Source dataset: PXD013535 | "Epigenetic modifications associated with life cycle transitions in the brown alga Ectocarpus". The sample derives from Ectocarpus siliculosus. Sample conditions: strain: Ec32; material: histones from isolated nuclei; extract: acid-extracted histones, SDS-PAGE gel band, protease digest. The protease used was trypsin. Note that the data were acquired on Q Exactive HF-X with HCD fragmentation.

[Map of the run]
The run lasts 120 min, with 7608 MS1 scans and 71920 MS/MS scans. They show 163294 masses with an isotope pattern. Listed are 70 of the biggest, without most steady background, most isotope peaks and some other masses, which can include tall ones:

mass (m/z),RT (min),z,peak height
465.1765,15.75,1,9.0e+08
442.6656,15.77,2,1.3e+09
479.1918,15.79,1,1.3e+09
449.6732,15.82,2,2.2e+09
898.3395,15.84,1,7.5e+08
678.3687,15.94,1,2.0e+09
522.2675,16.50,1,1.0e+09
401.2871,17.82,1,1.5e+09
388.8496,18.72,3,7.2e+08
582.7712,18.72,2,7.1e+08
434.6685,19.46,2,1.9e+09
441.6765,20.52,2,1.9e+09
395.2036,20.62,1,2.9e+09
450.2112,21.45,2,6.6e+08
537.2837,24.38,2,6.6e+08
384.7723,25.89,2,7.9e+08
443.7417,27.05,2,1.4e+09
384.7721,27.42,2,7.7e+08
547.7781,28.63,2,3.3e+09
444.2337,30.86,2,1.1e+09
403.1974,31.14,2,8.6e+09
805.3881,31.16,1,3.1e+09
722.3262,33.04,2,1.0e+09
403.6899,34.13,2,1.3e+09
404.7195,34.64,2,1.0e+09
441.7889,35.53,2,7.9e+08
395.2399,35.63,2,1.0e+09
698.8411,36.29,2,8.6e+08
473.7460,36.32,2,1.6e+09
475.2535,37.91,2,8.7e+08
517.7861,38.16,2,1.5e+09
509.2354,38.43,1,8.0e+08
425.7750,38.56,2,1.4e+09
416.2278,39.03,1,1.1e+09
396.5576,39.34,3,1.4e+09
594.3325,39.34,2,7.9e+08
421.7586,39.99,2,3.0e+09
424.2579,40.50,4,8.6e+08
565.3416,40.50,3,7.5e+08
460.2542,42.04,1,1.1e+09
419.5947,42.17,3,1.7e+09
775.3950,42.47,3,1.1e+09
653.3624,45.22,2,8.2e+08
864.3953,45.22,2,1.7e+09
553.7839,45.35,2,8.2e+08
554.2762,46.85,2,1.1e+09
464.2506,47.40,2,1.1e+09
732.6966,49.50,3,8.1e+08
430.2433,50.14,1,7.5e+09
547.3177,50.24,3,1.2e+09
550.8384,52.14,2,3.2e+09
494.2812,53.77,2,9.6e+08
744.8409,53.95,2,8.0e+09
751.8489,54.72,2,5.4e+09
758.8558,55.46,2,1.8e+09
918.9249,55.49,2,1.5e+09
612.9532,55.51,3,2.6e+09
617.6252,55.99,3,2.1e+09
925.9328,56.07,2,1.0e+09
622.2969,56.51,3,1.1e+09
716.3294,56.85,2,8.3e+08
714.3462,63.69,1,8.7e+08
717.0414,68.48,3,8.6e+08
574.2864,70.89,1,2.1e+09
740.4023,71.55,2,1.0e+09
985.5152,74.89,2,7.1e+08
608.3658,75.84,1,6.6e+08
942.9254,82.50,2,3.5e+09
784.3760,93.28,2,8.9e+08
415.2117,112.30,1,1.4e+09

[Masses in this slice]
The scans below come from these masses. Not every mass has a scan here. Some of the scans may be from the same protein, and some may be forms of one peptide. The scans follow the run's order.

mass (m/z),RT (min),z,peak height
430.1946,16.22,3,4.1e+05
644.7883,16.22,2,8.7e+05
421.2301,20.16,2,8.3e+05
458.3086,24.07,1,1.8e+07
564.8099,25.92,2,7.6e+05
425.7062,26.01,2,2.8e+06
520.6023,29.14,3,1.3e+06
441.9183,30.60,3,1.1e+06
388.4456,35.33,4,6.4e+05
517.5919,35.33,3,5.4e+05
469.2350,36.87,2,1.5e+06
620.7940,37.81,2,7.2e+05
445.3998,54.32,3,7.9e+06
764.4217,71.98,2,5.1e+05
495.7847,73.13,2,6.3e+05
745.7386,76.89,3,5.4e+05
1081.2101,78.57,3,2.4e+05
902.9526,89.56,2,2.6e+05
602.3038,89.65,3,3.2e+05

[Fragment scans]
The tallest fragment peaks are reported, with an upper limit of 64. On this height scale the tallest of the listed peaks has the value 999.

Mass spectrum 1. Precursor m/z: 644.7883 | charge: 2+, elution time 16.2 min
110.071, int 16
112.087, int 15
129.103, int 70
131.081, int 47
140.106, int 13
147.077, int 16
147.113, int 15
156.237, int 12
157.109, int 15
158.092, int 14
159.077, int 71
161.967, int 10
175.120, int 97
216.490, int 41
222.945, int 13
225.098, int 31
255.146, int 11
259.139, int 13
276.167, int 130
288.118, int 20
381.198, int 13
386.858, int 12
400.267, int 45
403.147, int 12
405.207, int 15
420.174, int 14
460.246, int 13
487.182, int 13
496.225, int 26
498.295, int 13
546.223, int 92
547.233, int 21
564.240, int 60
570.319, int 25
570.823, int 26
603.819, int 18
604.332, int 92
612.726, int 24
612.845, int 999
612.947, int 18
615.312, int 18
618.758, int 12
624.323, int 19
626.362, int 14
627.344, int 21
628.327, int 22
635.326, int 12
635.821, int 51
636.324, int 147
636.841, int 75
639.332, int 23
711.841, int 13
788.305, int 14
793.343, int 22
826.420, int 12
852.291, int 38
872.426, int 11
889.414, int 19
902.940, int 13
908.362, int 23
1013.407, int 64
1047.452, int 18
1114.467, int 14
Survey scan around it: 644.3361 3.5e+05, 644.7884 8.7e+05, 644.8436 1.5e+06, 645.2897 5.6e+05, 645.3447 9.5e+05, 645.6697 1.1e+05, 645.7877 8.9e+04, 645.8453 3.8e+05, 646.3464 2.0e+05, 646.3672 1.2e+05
Marked peaks: 175.120: y1+ | 276.167: y2+ | 405.207: y3+ | 793.343: y6+ | 908.362: y7+ | 225.098: b2+ | 381.198: b3+ | 496.225: b4+ | 1013.407: b8+ | 1114.467: b9+ | 157.109: y1-H2O+ | 158.092: y1-NH3+ | 259.139: y2-NH3+ | 1047.452: y8-NH3+ | 110.071: imm(H) | 112.087: imm(R-NH3)
Peptide: SHRDQMEETR
Confidence: 0.99
Source protein: G-rich sequence factor 1 (Esi_0003_0002, D7FVS6)

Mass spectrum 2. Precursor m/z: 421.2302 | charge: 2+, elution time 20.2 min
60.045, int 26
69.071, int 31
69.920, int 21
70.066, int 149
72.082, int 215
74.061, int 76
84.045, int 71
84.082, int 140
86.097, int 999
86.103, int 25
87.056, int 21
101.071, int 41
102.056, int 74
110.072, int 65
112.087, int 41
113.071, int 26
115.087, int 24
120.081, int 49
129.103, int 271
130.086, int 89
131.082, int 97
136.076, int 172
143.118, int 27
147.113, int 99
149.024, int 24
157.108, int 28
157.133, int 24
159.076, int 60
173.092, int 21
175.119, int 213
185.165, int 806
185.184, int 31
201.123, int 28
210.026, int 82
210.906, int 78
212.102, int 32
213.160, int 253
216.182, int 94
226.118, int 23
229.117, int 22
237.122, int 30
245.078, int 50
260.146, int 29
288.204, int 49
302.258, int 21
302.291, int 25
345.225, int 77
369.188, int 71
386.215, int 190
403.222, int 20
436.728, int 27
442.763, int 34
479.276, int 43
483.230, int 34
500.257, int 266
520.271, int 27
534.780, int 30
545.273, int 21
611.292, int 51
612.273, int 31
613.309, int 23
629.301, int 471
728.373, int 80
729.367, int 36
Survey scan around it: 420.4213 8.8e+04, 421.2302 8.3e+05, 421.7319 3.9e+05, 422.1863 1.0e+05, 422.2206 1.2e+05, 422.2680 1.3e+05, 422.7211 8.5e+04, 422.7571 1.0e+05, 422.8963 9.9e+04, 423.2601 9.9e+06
Marked peaks: 175.119: y1+ | 386.215: y3+ | 500.257: y4+ | 629.301: y5+ | 728.373: y6+ | 213.160: b2+ | 157.108: y1-H2O+ | 369.188: y3-NH3+ | 483.230: y4-NH3+ | 611.292: y5-H2O+ | 612.273: y5-NH3+ | 185.165: a2+ | 201.123: internal VE-CO | 212.102: internal NP | 229.117: internal VE | 70.066: imm(P) | 72.082: imm(V) | 84.045: imm(E-H2O) | 86.097: imm(L/I) | 87.056: imm(N) | 102.056: imm(E) | 112.087: imm(R-NH3)
Peptide: IVENPNR
Confidence: 0.98
Source protein: G-rich sequence factor 1 (Esi_0003_0002, D7FVS6)

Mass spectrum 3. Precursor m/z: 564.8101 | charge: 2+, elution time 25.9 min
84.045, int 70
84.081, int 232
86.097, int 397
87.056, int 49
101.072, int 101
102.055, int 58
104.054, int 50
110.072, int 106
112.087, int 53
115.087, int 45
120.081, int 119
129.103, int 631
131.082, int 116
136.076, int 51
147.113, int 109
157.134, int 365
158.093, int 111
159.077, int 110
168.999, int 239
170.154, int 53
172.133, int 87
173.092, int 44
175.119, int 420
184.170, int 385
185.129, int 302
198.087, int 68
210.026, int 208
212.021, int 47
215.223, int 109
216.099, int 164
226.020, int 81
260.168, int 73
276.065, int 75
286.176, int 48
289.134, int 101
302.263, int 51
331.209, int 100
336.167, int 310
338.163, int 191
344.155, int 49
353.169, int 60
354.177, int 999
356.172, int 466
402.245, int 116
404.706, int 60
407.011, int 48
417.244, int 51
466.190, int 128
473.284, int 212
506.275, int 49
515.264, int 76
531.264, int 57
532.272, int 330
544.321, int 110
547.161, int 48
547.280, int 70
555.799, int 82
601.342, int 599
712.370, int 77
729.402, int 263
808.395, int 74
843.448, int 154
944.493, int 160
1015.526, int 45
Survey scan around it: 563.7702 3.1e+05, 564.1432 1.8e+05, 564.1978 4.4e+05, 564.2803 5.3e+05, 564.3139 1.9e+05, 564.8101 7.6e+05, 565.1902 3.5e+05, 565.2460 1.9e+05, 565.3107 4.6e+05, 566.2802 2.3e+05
Marked peaks: 175.119: y1+ | 331.209: y3+ | 402.245: y4+ | 473.284: y5+ | 544.321: y6+ | 601.342: y7+ | 729.402: y8+ | 843.448: y9+ | 944.493: y10+ | 1015.526: y11+ | 185.129: b2+ | 286.176: b3+ | 158.093: y1-NH3+ | 712.370: y8-NH3+ | 157.134: a2+ | 344.155: internal TNQ | 84.045: imm(Q-NH3) | 86.097: imm(L/I) | 87.056: imm(N) | 101.072: imm(Q) | 112.087: imm(R-NH3)
Peptide: LATNQGAAAGVR
Confidence: 0.99
Source protein: CAP-Gly domain-containing protein (Esi_0019_0037, D8LH61)

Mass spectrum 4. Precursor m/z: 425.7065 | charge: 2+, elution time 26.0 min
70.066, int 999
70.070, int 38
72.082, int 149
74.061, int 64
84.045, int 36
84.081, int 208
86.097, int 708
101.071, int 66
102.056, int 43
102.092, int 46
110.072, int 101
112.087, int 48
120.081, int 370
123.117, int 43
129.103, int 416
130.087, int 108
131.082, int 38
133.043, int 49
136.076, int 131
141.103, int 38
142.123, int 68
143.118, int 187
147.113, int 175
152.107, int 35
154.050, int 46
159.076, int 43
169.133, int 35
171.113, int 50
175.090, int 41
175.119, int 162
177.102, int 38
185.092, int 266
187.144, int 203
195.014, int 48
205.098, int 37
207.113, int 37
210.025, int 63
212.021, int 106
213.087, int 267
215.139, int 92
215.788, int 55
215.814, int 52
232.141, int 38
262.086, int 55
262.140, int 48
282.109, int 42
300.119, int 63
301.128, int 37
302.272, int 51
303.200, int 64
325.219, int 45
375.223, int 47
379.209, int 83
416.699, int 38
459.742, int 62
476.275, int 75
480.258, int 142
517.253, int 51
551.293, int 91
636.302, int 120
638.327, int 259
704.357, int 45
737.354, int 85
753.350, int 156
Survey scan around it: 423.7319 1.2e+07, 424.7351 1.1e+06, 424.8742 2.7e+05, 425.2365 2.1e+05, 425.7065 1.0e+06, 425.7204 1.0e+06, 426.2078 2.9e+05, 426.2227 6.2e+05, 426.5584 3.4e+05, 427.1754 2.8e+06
Marked peaks: 175.119: y1+ | 232.141: y2+ | 379.209: y3+ | 480.258: y4+ | 551.293: y5+ | 638.327: y6+ | 753.350: y7+ | 213.087: b2+ | 300.119: b3+ | 282.109: b3-H2O+ | 185.092: a2+ | 416.699: parent-H2O++ | 70.066: imm(P) | 74.061: imm(T) | 112.087: imm(R-NH3) | 120.081: imm(F)
Peptide: PDSATFGR
Confidence: 0.99
Source protein: Catalase is an enzyme, present in all aerobic cells, that decomposes hydrogen peroxide to molecular (CAT, D8LN39)

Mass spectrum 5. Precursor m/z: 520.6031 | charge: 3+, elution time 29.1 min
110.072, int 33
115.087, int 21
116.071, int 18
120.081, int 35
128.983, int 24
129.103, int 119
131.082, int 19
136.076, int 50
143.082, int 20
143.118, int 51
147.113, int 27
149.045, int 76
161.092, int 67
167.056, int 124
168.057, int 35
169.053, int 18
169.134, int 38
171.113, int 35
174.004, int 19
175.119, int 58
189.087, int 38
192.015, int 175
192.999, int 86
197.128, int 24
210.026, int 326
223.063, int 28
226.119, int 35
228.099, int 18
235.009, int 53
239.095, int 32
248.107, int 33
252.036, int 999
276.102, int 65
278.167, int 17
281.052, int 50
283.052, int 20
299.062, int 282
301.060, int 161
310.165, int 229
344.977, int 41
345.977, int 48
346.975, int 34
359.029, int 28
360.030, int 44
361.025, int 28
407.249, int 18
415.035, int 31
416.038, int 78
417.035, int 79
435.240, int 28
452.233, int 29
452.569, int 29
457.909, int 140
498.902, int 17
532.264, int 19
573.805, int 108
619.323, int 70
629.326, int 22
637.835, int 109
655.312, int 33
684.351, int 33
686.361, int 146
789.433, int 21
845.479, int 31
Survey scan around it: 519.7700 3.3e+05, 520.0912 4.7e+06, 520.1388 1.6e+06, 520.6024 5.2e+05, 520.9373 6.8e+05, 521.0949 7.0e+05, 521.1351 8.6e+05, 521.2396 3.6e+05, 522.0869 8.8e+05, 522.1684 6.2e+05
Marked peaks: 175.119: y1+ | 573.805: y10++ | 637.835: y11++ | 686.361: y12++ | 457.909: y12+++ | 189.087: b2+ | 629.326: y11-NH3++ | 161.092: a2+ | 120.081: imm(F)
Peptide: TSPQAQRPTFSSPR
Confidence: 0.65
Close rivals: something unlisted (0.35)
Source protein: CAP-Gly domain-containing protein (Esi_0019_0037, D8LH61), if the peptide is right

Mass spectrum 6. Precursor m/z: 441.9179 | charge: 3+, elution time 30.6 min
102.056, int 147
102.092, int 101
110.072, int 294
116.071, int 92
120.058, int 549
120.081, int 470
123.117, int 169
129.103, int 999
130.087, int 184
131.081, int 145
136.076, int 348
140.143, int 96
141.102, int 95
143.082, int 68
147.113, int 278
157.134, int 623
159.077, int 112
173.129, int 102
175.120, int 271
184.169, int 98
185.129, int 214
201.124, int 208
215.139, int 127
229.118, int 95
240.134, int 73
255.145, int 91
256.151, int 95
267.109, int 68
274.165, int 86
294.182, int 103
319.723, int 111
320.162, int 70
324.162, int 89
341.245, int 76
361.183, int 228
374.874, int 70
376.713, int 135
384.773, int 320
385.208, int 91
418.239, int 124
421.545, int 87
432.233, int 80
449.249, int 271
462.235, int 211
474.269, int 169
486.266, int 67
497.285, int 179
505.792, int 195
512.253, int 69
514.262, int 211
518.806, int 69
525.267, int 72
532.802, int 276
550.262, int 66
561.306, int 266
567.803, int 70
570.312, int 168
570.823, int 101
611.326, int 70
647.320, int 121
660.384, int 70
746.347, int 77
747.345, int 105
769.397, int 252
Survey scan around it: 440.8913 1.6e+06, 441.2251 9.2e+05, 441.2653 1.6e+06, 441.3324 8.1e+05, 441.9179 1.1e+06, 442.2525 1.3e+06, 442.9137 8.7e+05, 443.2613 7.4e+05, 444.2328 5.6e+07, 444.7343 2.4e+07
Marked peaks: 175.120: y1+ | 361.183: y3+ | 474.269: y4+ | 611.326: y5+ | 769.397: y7+ | 449.249: y8++ | 505.792: y9++ | 570.312: y10++ | 418.239: y11+++ | 185.129: b2+ | 561.306: y10-H2O++ | 157.134: a2+ | 102.056: imm(E) | 110.072: imm(H)
Peptide: ALELKGTHIGER
Confidence: 0.99
Source protein: G-rich sequence factor 1 (Esi_0003_0002, D7FVS6)

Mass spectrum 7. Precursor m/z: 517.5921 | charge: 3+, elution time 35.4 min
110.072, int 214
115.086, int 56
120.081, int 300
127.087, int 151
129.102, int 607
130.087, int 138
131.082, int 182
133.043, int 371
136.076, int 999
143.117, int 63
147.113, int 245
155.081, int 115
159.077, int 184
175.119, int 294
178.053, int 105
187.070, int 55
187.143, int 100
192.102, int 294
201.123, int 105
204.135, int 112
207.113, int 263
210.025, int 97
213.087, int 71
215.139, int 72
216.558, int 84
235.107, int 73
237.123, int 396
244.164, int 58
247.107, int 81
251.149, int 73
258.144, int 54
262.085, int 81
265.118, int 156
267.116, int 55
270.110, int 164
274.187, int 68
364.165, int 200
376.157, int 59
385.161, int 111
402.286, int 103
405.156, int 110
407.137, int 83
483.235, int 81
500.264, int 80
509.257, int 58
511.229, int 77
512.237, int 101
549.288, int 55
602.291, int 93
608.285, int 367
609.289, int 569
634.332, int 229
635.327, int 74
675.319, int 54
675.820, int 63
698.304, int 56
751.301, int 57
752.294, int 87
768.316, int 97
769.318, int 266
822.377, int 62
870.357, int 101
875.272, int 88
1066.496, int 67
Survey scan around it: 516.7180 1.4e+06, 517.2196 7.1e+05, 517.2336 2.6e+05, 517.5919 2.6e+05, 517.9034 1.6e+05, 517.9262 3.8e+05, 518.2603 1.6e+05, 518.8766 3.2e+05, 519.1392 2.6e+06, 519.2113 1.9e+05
Marked peaks: 147.113: y1+ | 402.286: y3+ | 602.291: y10++ | 235.107: b2+ | 129.102: y1-H2O+ | 130.087: y1-NH3+ | 207.113: a2+ | 110.072: imm(H) | 120.081: imm(F) | 136.076: imm(Y)
Peptide: AYLHFSGEEDVRK
Confidence: 0.90
Source protein: G-rich sequence factor 1 (Esi_0003_0002, D7FVS6)
Probable second peptide in the scan: YTC[Carbamidomethyl]PFC[Carbamidomethyl]GK, charge 2, m/z 516.72; its peaks: 204.135: y2+ | 265.118: b2+ | 364.165: y3+ | 511.229: y4+ | 608.285: y5+ | 768.316: y6+

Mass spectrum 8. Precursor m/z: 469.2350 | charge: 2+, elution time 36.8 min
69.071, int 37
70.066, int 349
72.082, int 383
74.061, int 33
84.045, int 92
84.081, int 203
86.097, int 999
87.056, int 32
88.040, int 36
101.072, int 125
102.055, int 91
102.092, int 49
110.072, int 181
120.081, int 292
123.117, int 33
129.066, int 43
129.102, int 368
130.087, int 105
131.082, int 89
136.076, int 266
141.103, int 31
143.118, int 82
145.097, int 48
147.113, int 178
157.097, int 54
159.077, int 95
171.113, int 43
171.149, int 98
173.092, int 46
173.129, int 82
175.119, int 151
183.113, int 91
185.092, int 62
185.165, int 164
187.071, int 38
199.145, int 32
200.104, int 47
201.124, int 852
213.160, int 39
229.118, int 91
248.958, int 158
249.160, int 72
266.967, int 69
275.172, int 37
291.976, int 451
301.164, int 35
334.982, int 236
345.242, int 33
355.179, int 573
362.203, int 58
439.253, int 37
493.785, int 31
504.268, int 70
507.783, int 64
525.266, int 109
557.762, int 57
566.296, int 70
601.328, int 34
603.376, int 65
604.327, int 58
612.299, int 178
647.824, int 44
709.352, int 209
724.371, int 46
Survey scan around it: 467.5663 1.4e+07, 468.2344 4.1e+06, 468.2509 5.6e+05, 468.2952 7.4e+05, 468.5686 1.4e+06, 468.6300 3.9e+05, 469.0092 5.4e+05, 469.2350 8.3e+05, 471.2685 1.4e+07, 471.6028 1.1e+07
Marked peaks: 147.113: y1+ | 275.172: y3+ | 362.203: y4+ | 525.266: y5+ | 612.299: y6+ | 709.352: y7+ | 355.179: y7++ | 229.118: b2+ | 129.102: y1-H2O+ | 130.087: y1-NH3+ | 173.092: y4-NH3++ | 88.040: a1+ | 201.124: a2+ | 101.072: internal GA-CO | 129.066: internal GA | 157.097: internal PS-CO | 185.092: internal PS | 70.066: imm(P) | 84.081: imm(K-NH3) | 86.097: imm(L/I) | 136.076: imm(Y)
Peptide: DLPSYSGAK
Confidence: 0.99
Source protein: Catalase is an enzyme, present in all aerobic cells, that decomposes hydrogen peroxide to molecular (CAT, D8LN39)

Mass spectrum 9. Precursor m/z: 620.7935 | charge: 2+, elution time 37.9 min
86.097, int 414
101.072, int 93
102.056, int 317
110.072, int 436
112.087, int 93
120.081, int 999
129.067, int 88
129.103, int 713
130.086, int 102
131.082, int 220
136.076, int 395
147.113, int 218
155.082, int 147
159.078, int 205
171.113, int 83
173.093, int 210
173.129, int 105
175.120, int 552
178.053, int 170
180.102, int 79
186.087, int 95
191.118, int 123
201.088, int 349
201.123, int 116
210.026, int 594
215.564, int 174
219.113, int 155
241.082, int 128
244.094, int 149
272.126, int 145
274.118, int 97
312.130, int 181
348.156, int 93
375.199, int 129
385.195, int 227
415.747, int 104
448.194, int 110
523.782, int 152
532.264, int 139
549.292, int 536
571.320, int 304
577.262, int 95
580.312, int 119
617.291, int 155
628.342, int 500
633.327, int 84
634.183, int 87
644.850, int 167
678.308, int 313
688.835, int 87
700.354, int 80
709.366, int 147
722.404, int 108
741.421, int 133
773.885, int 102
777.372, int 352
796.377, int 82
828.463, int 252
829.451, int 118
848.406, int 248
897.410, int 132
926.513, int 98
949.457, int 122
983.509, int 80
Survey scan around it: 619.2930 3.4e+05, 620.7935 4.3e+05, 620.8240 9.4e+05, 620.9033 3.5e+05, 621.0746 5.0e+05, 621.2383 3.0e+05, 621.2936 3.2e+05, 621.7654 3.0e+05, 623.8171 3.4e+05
Marked peaks: 175.120: y1+ | 375.199: y3+ | 577.262: y5+ | 678.308: y6+ | 777.372: y7+ | 848.406: y8+ | 949.457: y9+ | 274.118: b3-H2O+ | 102.056: imm(E) | 112.087: imm(R-NH3) | 120.081: imm(F)
Peptide: GSFTAVTSDAER
Confidence: 0.99
Source protein: inositol-3-phosphate synthase (IPS, D7FUT9)

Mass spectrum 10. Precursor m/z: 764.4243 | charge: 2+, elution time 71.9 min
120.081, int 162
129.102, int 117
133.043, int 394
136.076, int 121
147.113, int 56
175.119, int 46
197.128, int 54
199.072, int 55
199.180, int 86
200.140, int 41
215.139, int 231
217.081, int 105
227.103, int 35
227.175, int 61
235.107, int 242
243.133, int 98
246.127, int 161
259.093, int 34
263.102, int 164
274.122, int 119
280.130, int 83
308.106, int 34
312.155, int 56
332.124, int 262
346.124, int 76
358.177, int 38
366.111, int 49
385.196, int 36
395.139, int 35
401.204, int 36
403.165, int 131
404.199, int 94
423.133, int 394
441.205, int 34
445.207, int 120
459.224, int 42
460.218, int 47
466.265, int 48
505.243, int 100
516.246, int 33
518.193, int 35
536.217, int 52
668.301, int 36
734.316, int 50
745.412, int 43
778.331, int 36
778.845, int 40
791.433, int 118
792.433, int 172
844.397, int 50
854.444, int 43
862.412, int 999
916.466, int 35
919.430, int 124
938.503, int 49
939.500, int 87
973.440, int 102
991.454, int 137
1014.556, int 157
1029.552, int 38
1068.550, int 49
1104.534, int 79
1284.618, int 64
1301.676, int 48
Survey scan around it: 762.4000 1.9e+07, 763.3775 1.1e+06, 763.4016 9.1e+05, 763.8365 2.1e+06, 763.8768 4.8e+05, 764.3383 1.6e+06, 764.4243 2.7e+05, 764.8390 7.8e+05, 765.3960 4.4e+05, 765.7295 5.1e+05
Marked peaks: 175.119: y1+ | 745.412: y7+ | 1014.556: y10+ | 1301.676: y13+ | 227.175: b2+ | 1068.550: y11-NH3+ | 1284.618: y13-NH3+ | 199.180: a2+
Peptide: LLTDAPATLISEAGR
Confidence: 0.90
Source protein: fructose-bisphosphatase (FBP, D8LNY7)

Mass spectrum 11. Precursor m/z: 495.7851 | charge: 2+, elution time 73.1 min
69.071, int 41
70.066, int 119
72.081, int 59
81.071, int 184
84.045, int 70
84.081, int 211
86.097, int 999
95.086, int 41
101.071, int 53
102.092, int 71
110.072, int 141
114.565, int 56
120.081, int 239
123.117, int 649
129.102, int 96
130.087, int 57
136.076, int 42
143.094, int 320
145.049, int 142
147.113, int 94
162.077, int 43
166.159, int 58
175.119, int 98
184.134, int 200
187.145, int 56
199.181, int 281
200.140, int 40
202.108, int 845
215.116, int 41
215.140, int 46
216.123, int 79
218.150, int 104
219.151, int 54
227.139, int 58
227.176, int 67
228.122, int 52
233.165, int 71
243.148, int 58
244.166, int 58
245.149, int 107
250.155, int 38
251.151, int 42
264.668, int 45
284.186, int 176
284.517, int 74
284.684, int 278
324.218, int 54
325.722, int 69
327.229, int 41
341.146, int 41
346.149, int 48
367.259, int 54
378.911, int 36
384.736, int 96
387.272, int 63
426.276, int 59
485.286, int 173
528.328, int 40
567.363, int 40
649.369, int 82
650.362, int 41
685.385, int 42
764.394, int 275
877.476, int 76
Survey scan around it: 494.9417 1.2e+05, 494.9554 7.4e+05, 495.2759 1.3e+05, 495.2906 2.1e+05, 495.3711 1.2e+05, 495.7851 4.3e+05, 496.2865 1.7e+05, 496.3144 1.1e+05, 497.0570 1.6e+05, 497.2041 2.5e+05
Marked peaks: 175.119: y1+ | 387.272: y3+ | 649.369: y5+ | 764.394: y6+ | 877.476: y7+ | 227.176: b2+ | 199.181: a2+ | 72.081: imm(V) | 86.097: imm(L/I) | 120.081: imm(F)
Peptide: ILDFDLVR
Confidence: 0.95
Source protein: inositol-3-phosphate synthase (IPS, D7FUT9)

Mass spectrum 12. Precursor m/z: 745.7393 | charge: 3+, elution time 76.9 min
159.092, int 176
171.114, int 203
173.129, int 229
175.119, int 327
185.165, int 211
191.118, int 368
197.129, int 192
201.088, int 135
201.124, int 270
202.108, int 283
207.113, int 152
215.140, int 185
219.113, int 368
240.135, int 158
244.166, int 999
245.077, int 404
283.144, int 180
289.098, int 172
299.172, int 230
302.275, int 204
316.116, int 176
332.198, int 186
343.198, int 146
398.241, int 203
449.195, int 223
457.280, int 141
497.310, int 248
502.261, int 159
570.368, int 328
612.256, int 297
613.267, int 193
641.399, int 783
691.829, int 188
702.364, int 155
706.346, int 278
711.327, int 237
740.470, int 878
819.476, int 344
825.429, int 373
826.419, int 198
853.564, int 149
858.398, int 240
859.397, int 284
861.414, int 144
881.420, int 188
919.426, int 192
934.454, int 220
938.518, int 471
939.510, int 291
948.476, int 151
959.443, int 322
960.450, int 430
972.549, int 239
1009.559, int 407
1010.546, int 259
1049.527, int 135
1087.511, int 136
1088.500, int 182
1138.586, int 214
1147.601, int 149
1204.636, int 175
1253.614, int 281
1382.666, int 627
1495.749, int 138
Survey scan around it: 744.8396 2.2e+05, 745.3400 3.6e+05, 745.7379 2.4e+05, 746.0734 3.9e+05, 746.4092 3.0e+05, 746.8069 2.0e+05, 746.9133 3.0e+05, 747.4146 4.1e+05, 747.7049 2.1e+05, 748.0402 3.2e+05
Marked peaks: 244.166: y2+ | 457.280: y4+ | 570.368: y5+ | 641.399: y6+ | 740.470: y7+ | 853.564: y8+ | 219.113: b2+ | 332.198: b3+ | 825.429: b7+ | 938.518: b8+ | 1009.559: b9+ | 1138.586: b10+ | 1253.614: b11+ | 1382.666: b12+ | 691.829: b12++ | 1495.749: b13+ | 191.118: a2+ | 171.114: internal VA | 197.129: internal VP | 201.088: internal AE | 245.077: internal ED | 299.172: internal AIN | 316.116: internal AED | 398.241: internal VAIN
Peptide: AFILNHEIAEDEIVAINVPK
Confidence: 0.99
Source protein: G-rich sequence factor 1 (Esi_0003_0002, D7FVS6)

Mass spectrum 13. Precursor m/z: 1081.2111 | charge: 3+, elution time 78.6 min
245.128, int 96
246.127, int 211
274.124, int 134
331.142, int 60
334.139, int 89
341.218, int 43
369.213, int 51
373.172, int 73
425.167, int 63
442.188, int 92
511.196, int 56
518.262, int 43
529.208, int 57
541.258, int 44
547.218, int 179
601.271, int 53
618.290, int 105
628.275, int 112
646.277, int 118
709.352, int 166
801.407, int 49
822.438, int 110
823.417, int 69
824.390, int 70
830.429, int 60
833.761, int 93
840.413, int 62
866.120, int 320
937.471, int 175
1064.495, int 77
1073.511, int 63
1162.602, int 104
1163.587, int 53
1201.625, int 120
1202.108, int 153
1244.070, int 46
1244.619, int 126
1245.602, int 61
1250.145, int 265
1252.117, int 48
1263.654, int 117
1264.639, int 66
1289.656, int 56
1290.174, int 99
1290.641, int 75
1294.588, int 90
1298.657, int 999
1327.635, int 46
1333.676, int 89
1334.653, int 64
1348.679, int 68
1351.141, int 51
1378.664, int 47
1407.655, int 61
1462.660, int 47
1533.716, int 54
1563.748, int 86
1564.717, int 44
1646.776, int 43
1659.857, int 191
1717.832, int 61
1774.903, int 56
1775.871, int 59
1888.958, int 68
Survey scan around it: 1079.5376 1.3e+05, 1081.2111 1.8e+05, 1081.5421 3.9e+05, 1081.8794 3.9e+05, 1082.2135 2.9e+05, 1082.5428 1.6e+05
Marked peaks: 709.352: y7+ | 822.438: y8+ | 937.471: y9+ | 1162.602: y11+ | 1263.654: y12+ | 1378.664: y13+ | 1659.857: y16+ | 830.429: y16++ | 1201.625: y22++ | 1250.145: y23++ | 1298.657: y24++ | 274.124: b2+ | 331.142: b3+ | 547.218: b5+ | 646.277: b6+ | 1289.656: y24-H2O++ | 1290.174: y24-NH3++ | 529.208: b5-H2O+ | 628.275: b6-H2O+ | 1564.717: b14-H2O+ | 1774.903: b16-H2O+ | 1775.871: b16-NH3+ | 246.127: a2+ | 618.290: a6+ | 373.172: internal VGTD | 518.262: internal EFQL
Peptide: C[Propionamide]VGTDVPPPQEFQLPLADTPKDLPSYSGAK
Confidence: 0.40
Close rivals: something unlisted (0.60)
Source protein: Catalase is an enzyme, present in all aerobic cells, that decomposes hydrogen peroxide to molecular (CAT, D8LN39), if the peptide is right

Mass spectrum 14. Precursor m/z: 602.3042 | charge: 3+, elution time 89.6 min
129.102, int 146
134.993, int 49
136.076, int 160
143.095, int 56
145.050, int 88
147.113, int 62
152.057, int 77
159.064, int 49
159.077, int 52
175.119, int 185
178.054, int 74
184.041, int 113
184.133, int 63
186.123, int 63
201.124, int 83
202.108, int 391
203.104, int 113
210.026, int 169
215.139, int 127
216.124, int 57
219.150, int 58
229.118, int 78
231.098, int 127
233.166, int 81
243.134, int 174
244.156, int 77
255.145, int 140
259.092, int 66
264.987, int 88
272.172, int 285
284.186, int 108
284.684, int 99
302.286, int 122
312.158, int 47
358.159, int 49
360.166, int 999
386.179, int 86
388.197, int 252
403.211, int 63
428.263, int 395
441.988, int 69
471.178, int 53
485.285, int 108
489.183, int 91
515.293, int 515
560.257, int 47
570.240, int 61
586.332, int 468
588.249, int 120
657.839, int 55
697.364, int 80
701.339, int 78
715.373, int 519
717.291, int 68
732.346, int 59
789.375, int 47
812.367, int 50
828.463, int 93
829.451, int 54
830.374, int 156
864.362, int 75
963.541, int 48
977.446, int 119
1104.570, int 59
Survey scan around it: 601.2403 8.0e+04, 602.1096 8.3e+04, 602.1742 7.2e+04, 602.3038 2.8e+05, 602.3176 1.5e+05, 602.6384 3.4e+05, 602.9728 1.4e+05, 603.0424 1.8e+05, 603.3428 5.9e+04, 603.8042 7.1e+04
Marked peaks: 175.119: y1+ | 272.172: y2+ | 186.123: y3++ | 428.263: y4+ | 515.293: y5+ | 586.332: y6+ | 715.373: y7+ | 828.463: y8+ | 1104.570: y10+ | 231.098: b2+ | 489.183: b4+ | 588.249: b5+ | 701.339: b6+ | 830.374: b7+ | 977.446: b8+ | 255.145: y2-NH3+ | 697.364: y7-H2O+ | 471.178: b4-H2O+ | 570.240: b5-H2O+ | 812.367: b7-H2O+ | 203.104: a2+ | 560.257: a5+ | 159.077: internal AS | 201.124: internal EV-CO | 215.139: internal IE-CO | 229.118: internal EV | 243.134: internal IE | 259.092: internal EE | 358.159: internal EEV
Peptide: TEEEVIEFLEASGVPR
Confidence: 0.99
Source protein: G-rich sequence factor 1 (Esi_0003_0002, D7FVS6)

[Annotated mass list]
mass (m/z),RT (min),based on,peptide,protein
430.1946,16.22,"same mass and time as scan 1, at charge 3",SHRDQMEETR,G-rich sequence factor 1 (D7FVS6)
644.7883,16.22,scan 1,SHRDQMEETR,G-rich sequence factor 1 (D7FVS6)
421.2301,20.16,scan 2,IVENPNR,G-rich sequence factor 1 (D7FVS6)
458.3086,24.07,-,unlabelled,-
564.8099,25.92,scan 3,LATNQGAAAGVR,CAP-Gly domain-containing protein (D8LH61)
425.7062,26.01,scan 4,PDSATFGR,CAT
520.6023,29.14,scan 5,TSPQAQRPTFSSPR (uncertain),"CAP-Gly domain-containing protein (D8LH61), if the peptide is right"
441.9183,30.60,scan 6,ALELKGTHIGER,G-rich sequence factor 1 (D7FVS6)
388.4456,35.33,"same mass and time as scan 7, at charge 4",AYLHFSGEEDVRK,G-rich sequence factor 1 (D7FVS6)
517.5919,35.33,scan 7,AYLHFSGEEDVRK,G-rich sequence factor 1 (D7FVS6)
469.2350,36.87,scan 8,DLPSYSGAK,CAT
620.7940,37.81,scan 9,GSFTAVTSDAER,IPS
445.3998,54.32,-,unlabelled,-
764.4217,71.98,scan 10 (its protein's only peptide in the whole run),LLTDAPATLISEAGR,FBP (rests on one peptide)
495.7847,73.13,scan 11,ILDFDLVR,IPS
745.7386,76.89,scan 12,AFILNHEIAEDEIVAINVPK,G-rich sequence factor 1 (D7FVS6)
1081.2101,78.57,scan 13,C[Propionamide]VGTDVPPPQEFQLPLADTPKDLPSYSGAK (only a guess),"CAT, if the peptide is right"
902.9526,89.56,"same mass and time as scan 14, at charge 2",TEEEVIEFLEASGVPR,G-rich sequence factor 1 (D7FVS6)
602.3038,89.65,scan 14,TEEEVIEFLEASGVPR,G-rich sequence factor 1 (D7FVS6)

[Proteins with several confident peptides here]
- Scans 1, 2, 6, 7, 12 and 14: 6 peptides of G-rich sequence factor 1 (Esi_0003_0002, D7FVS6). These scans cover residues 170-182, 241-247, 328-347, 371-382, 400-409 and 436-451 of its 503 residues.
- Scans 4 and 8: 2 peptides of Catalase is an enzyme, present in all aerobic cells, that decomposes hydrogen peroxide to molecular (CAT, D8LN39). These scans cover residues 354-361 and 494-502 of its 630 residues. Scan 13 may belong here too.
- Scans 9 and 11: 2 peptides of inositol-3-phosphate synthase (IPS, D7FUT9). These scans cover residues 50-57 and 643-654 of its 759 residues.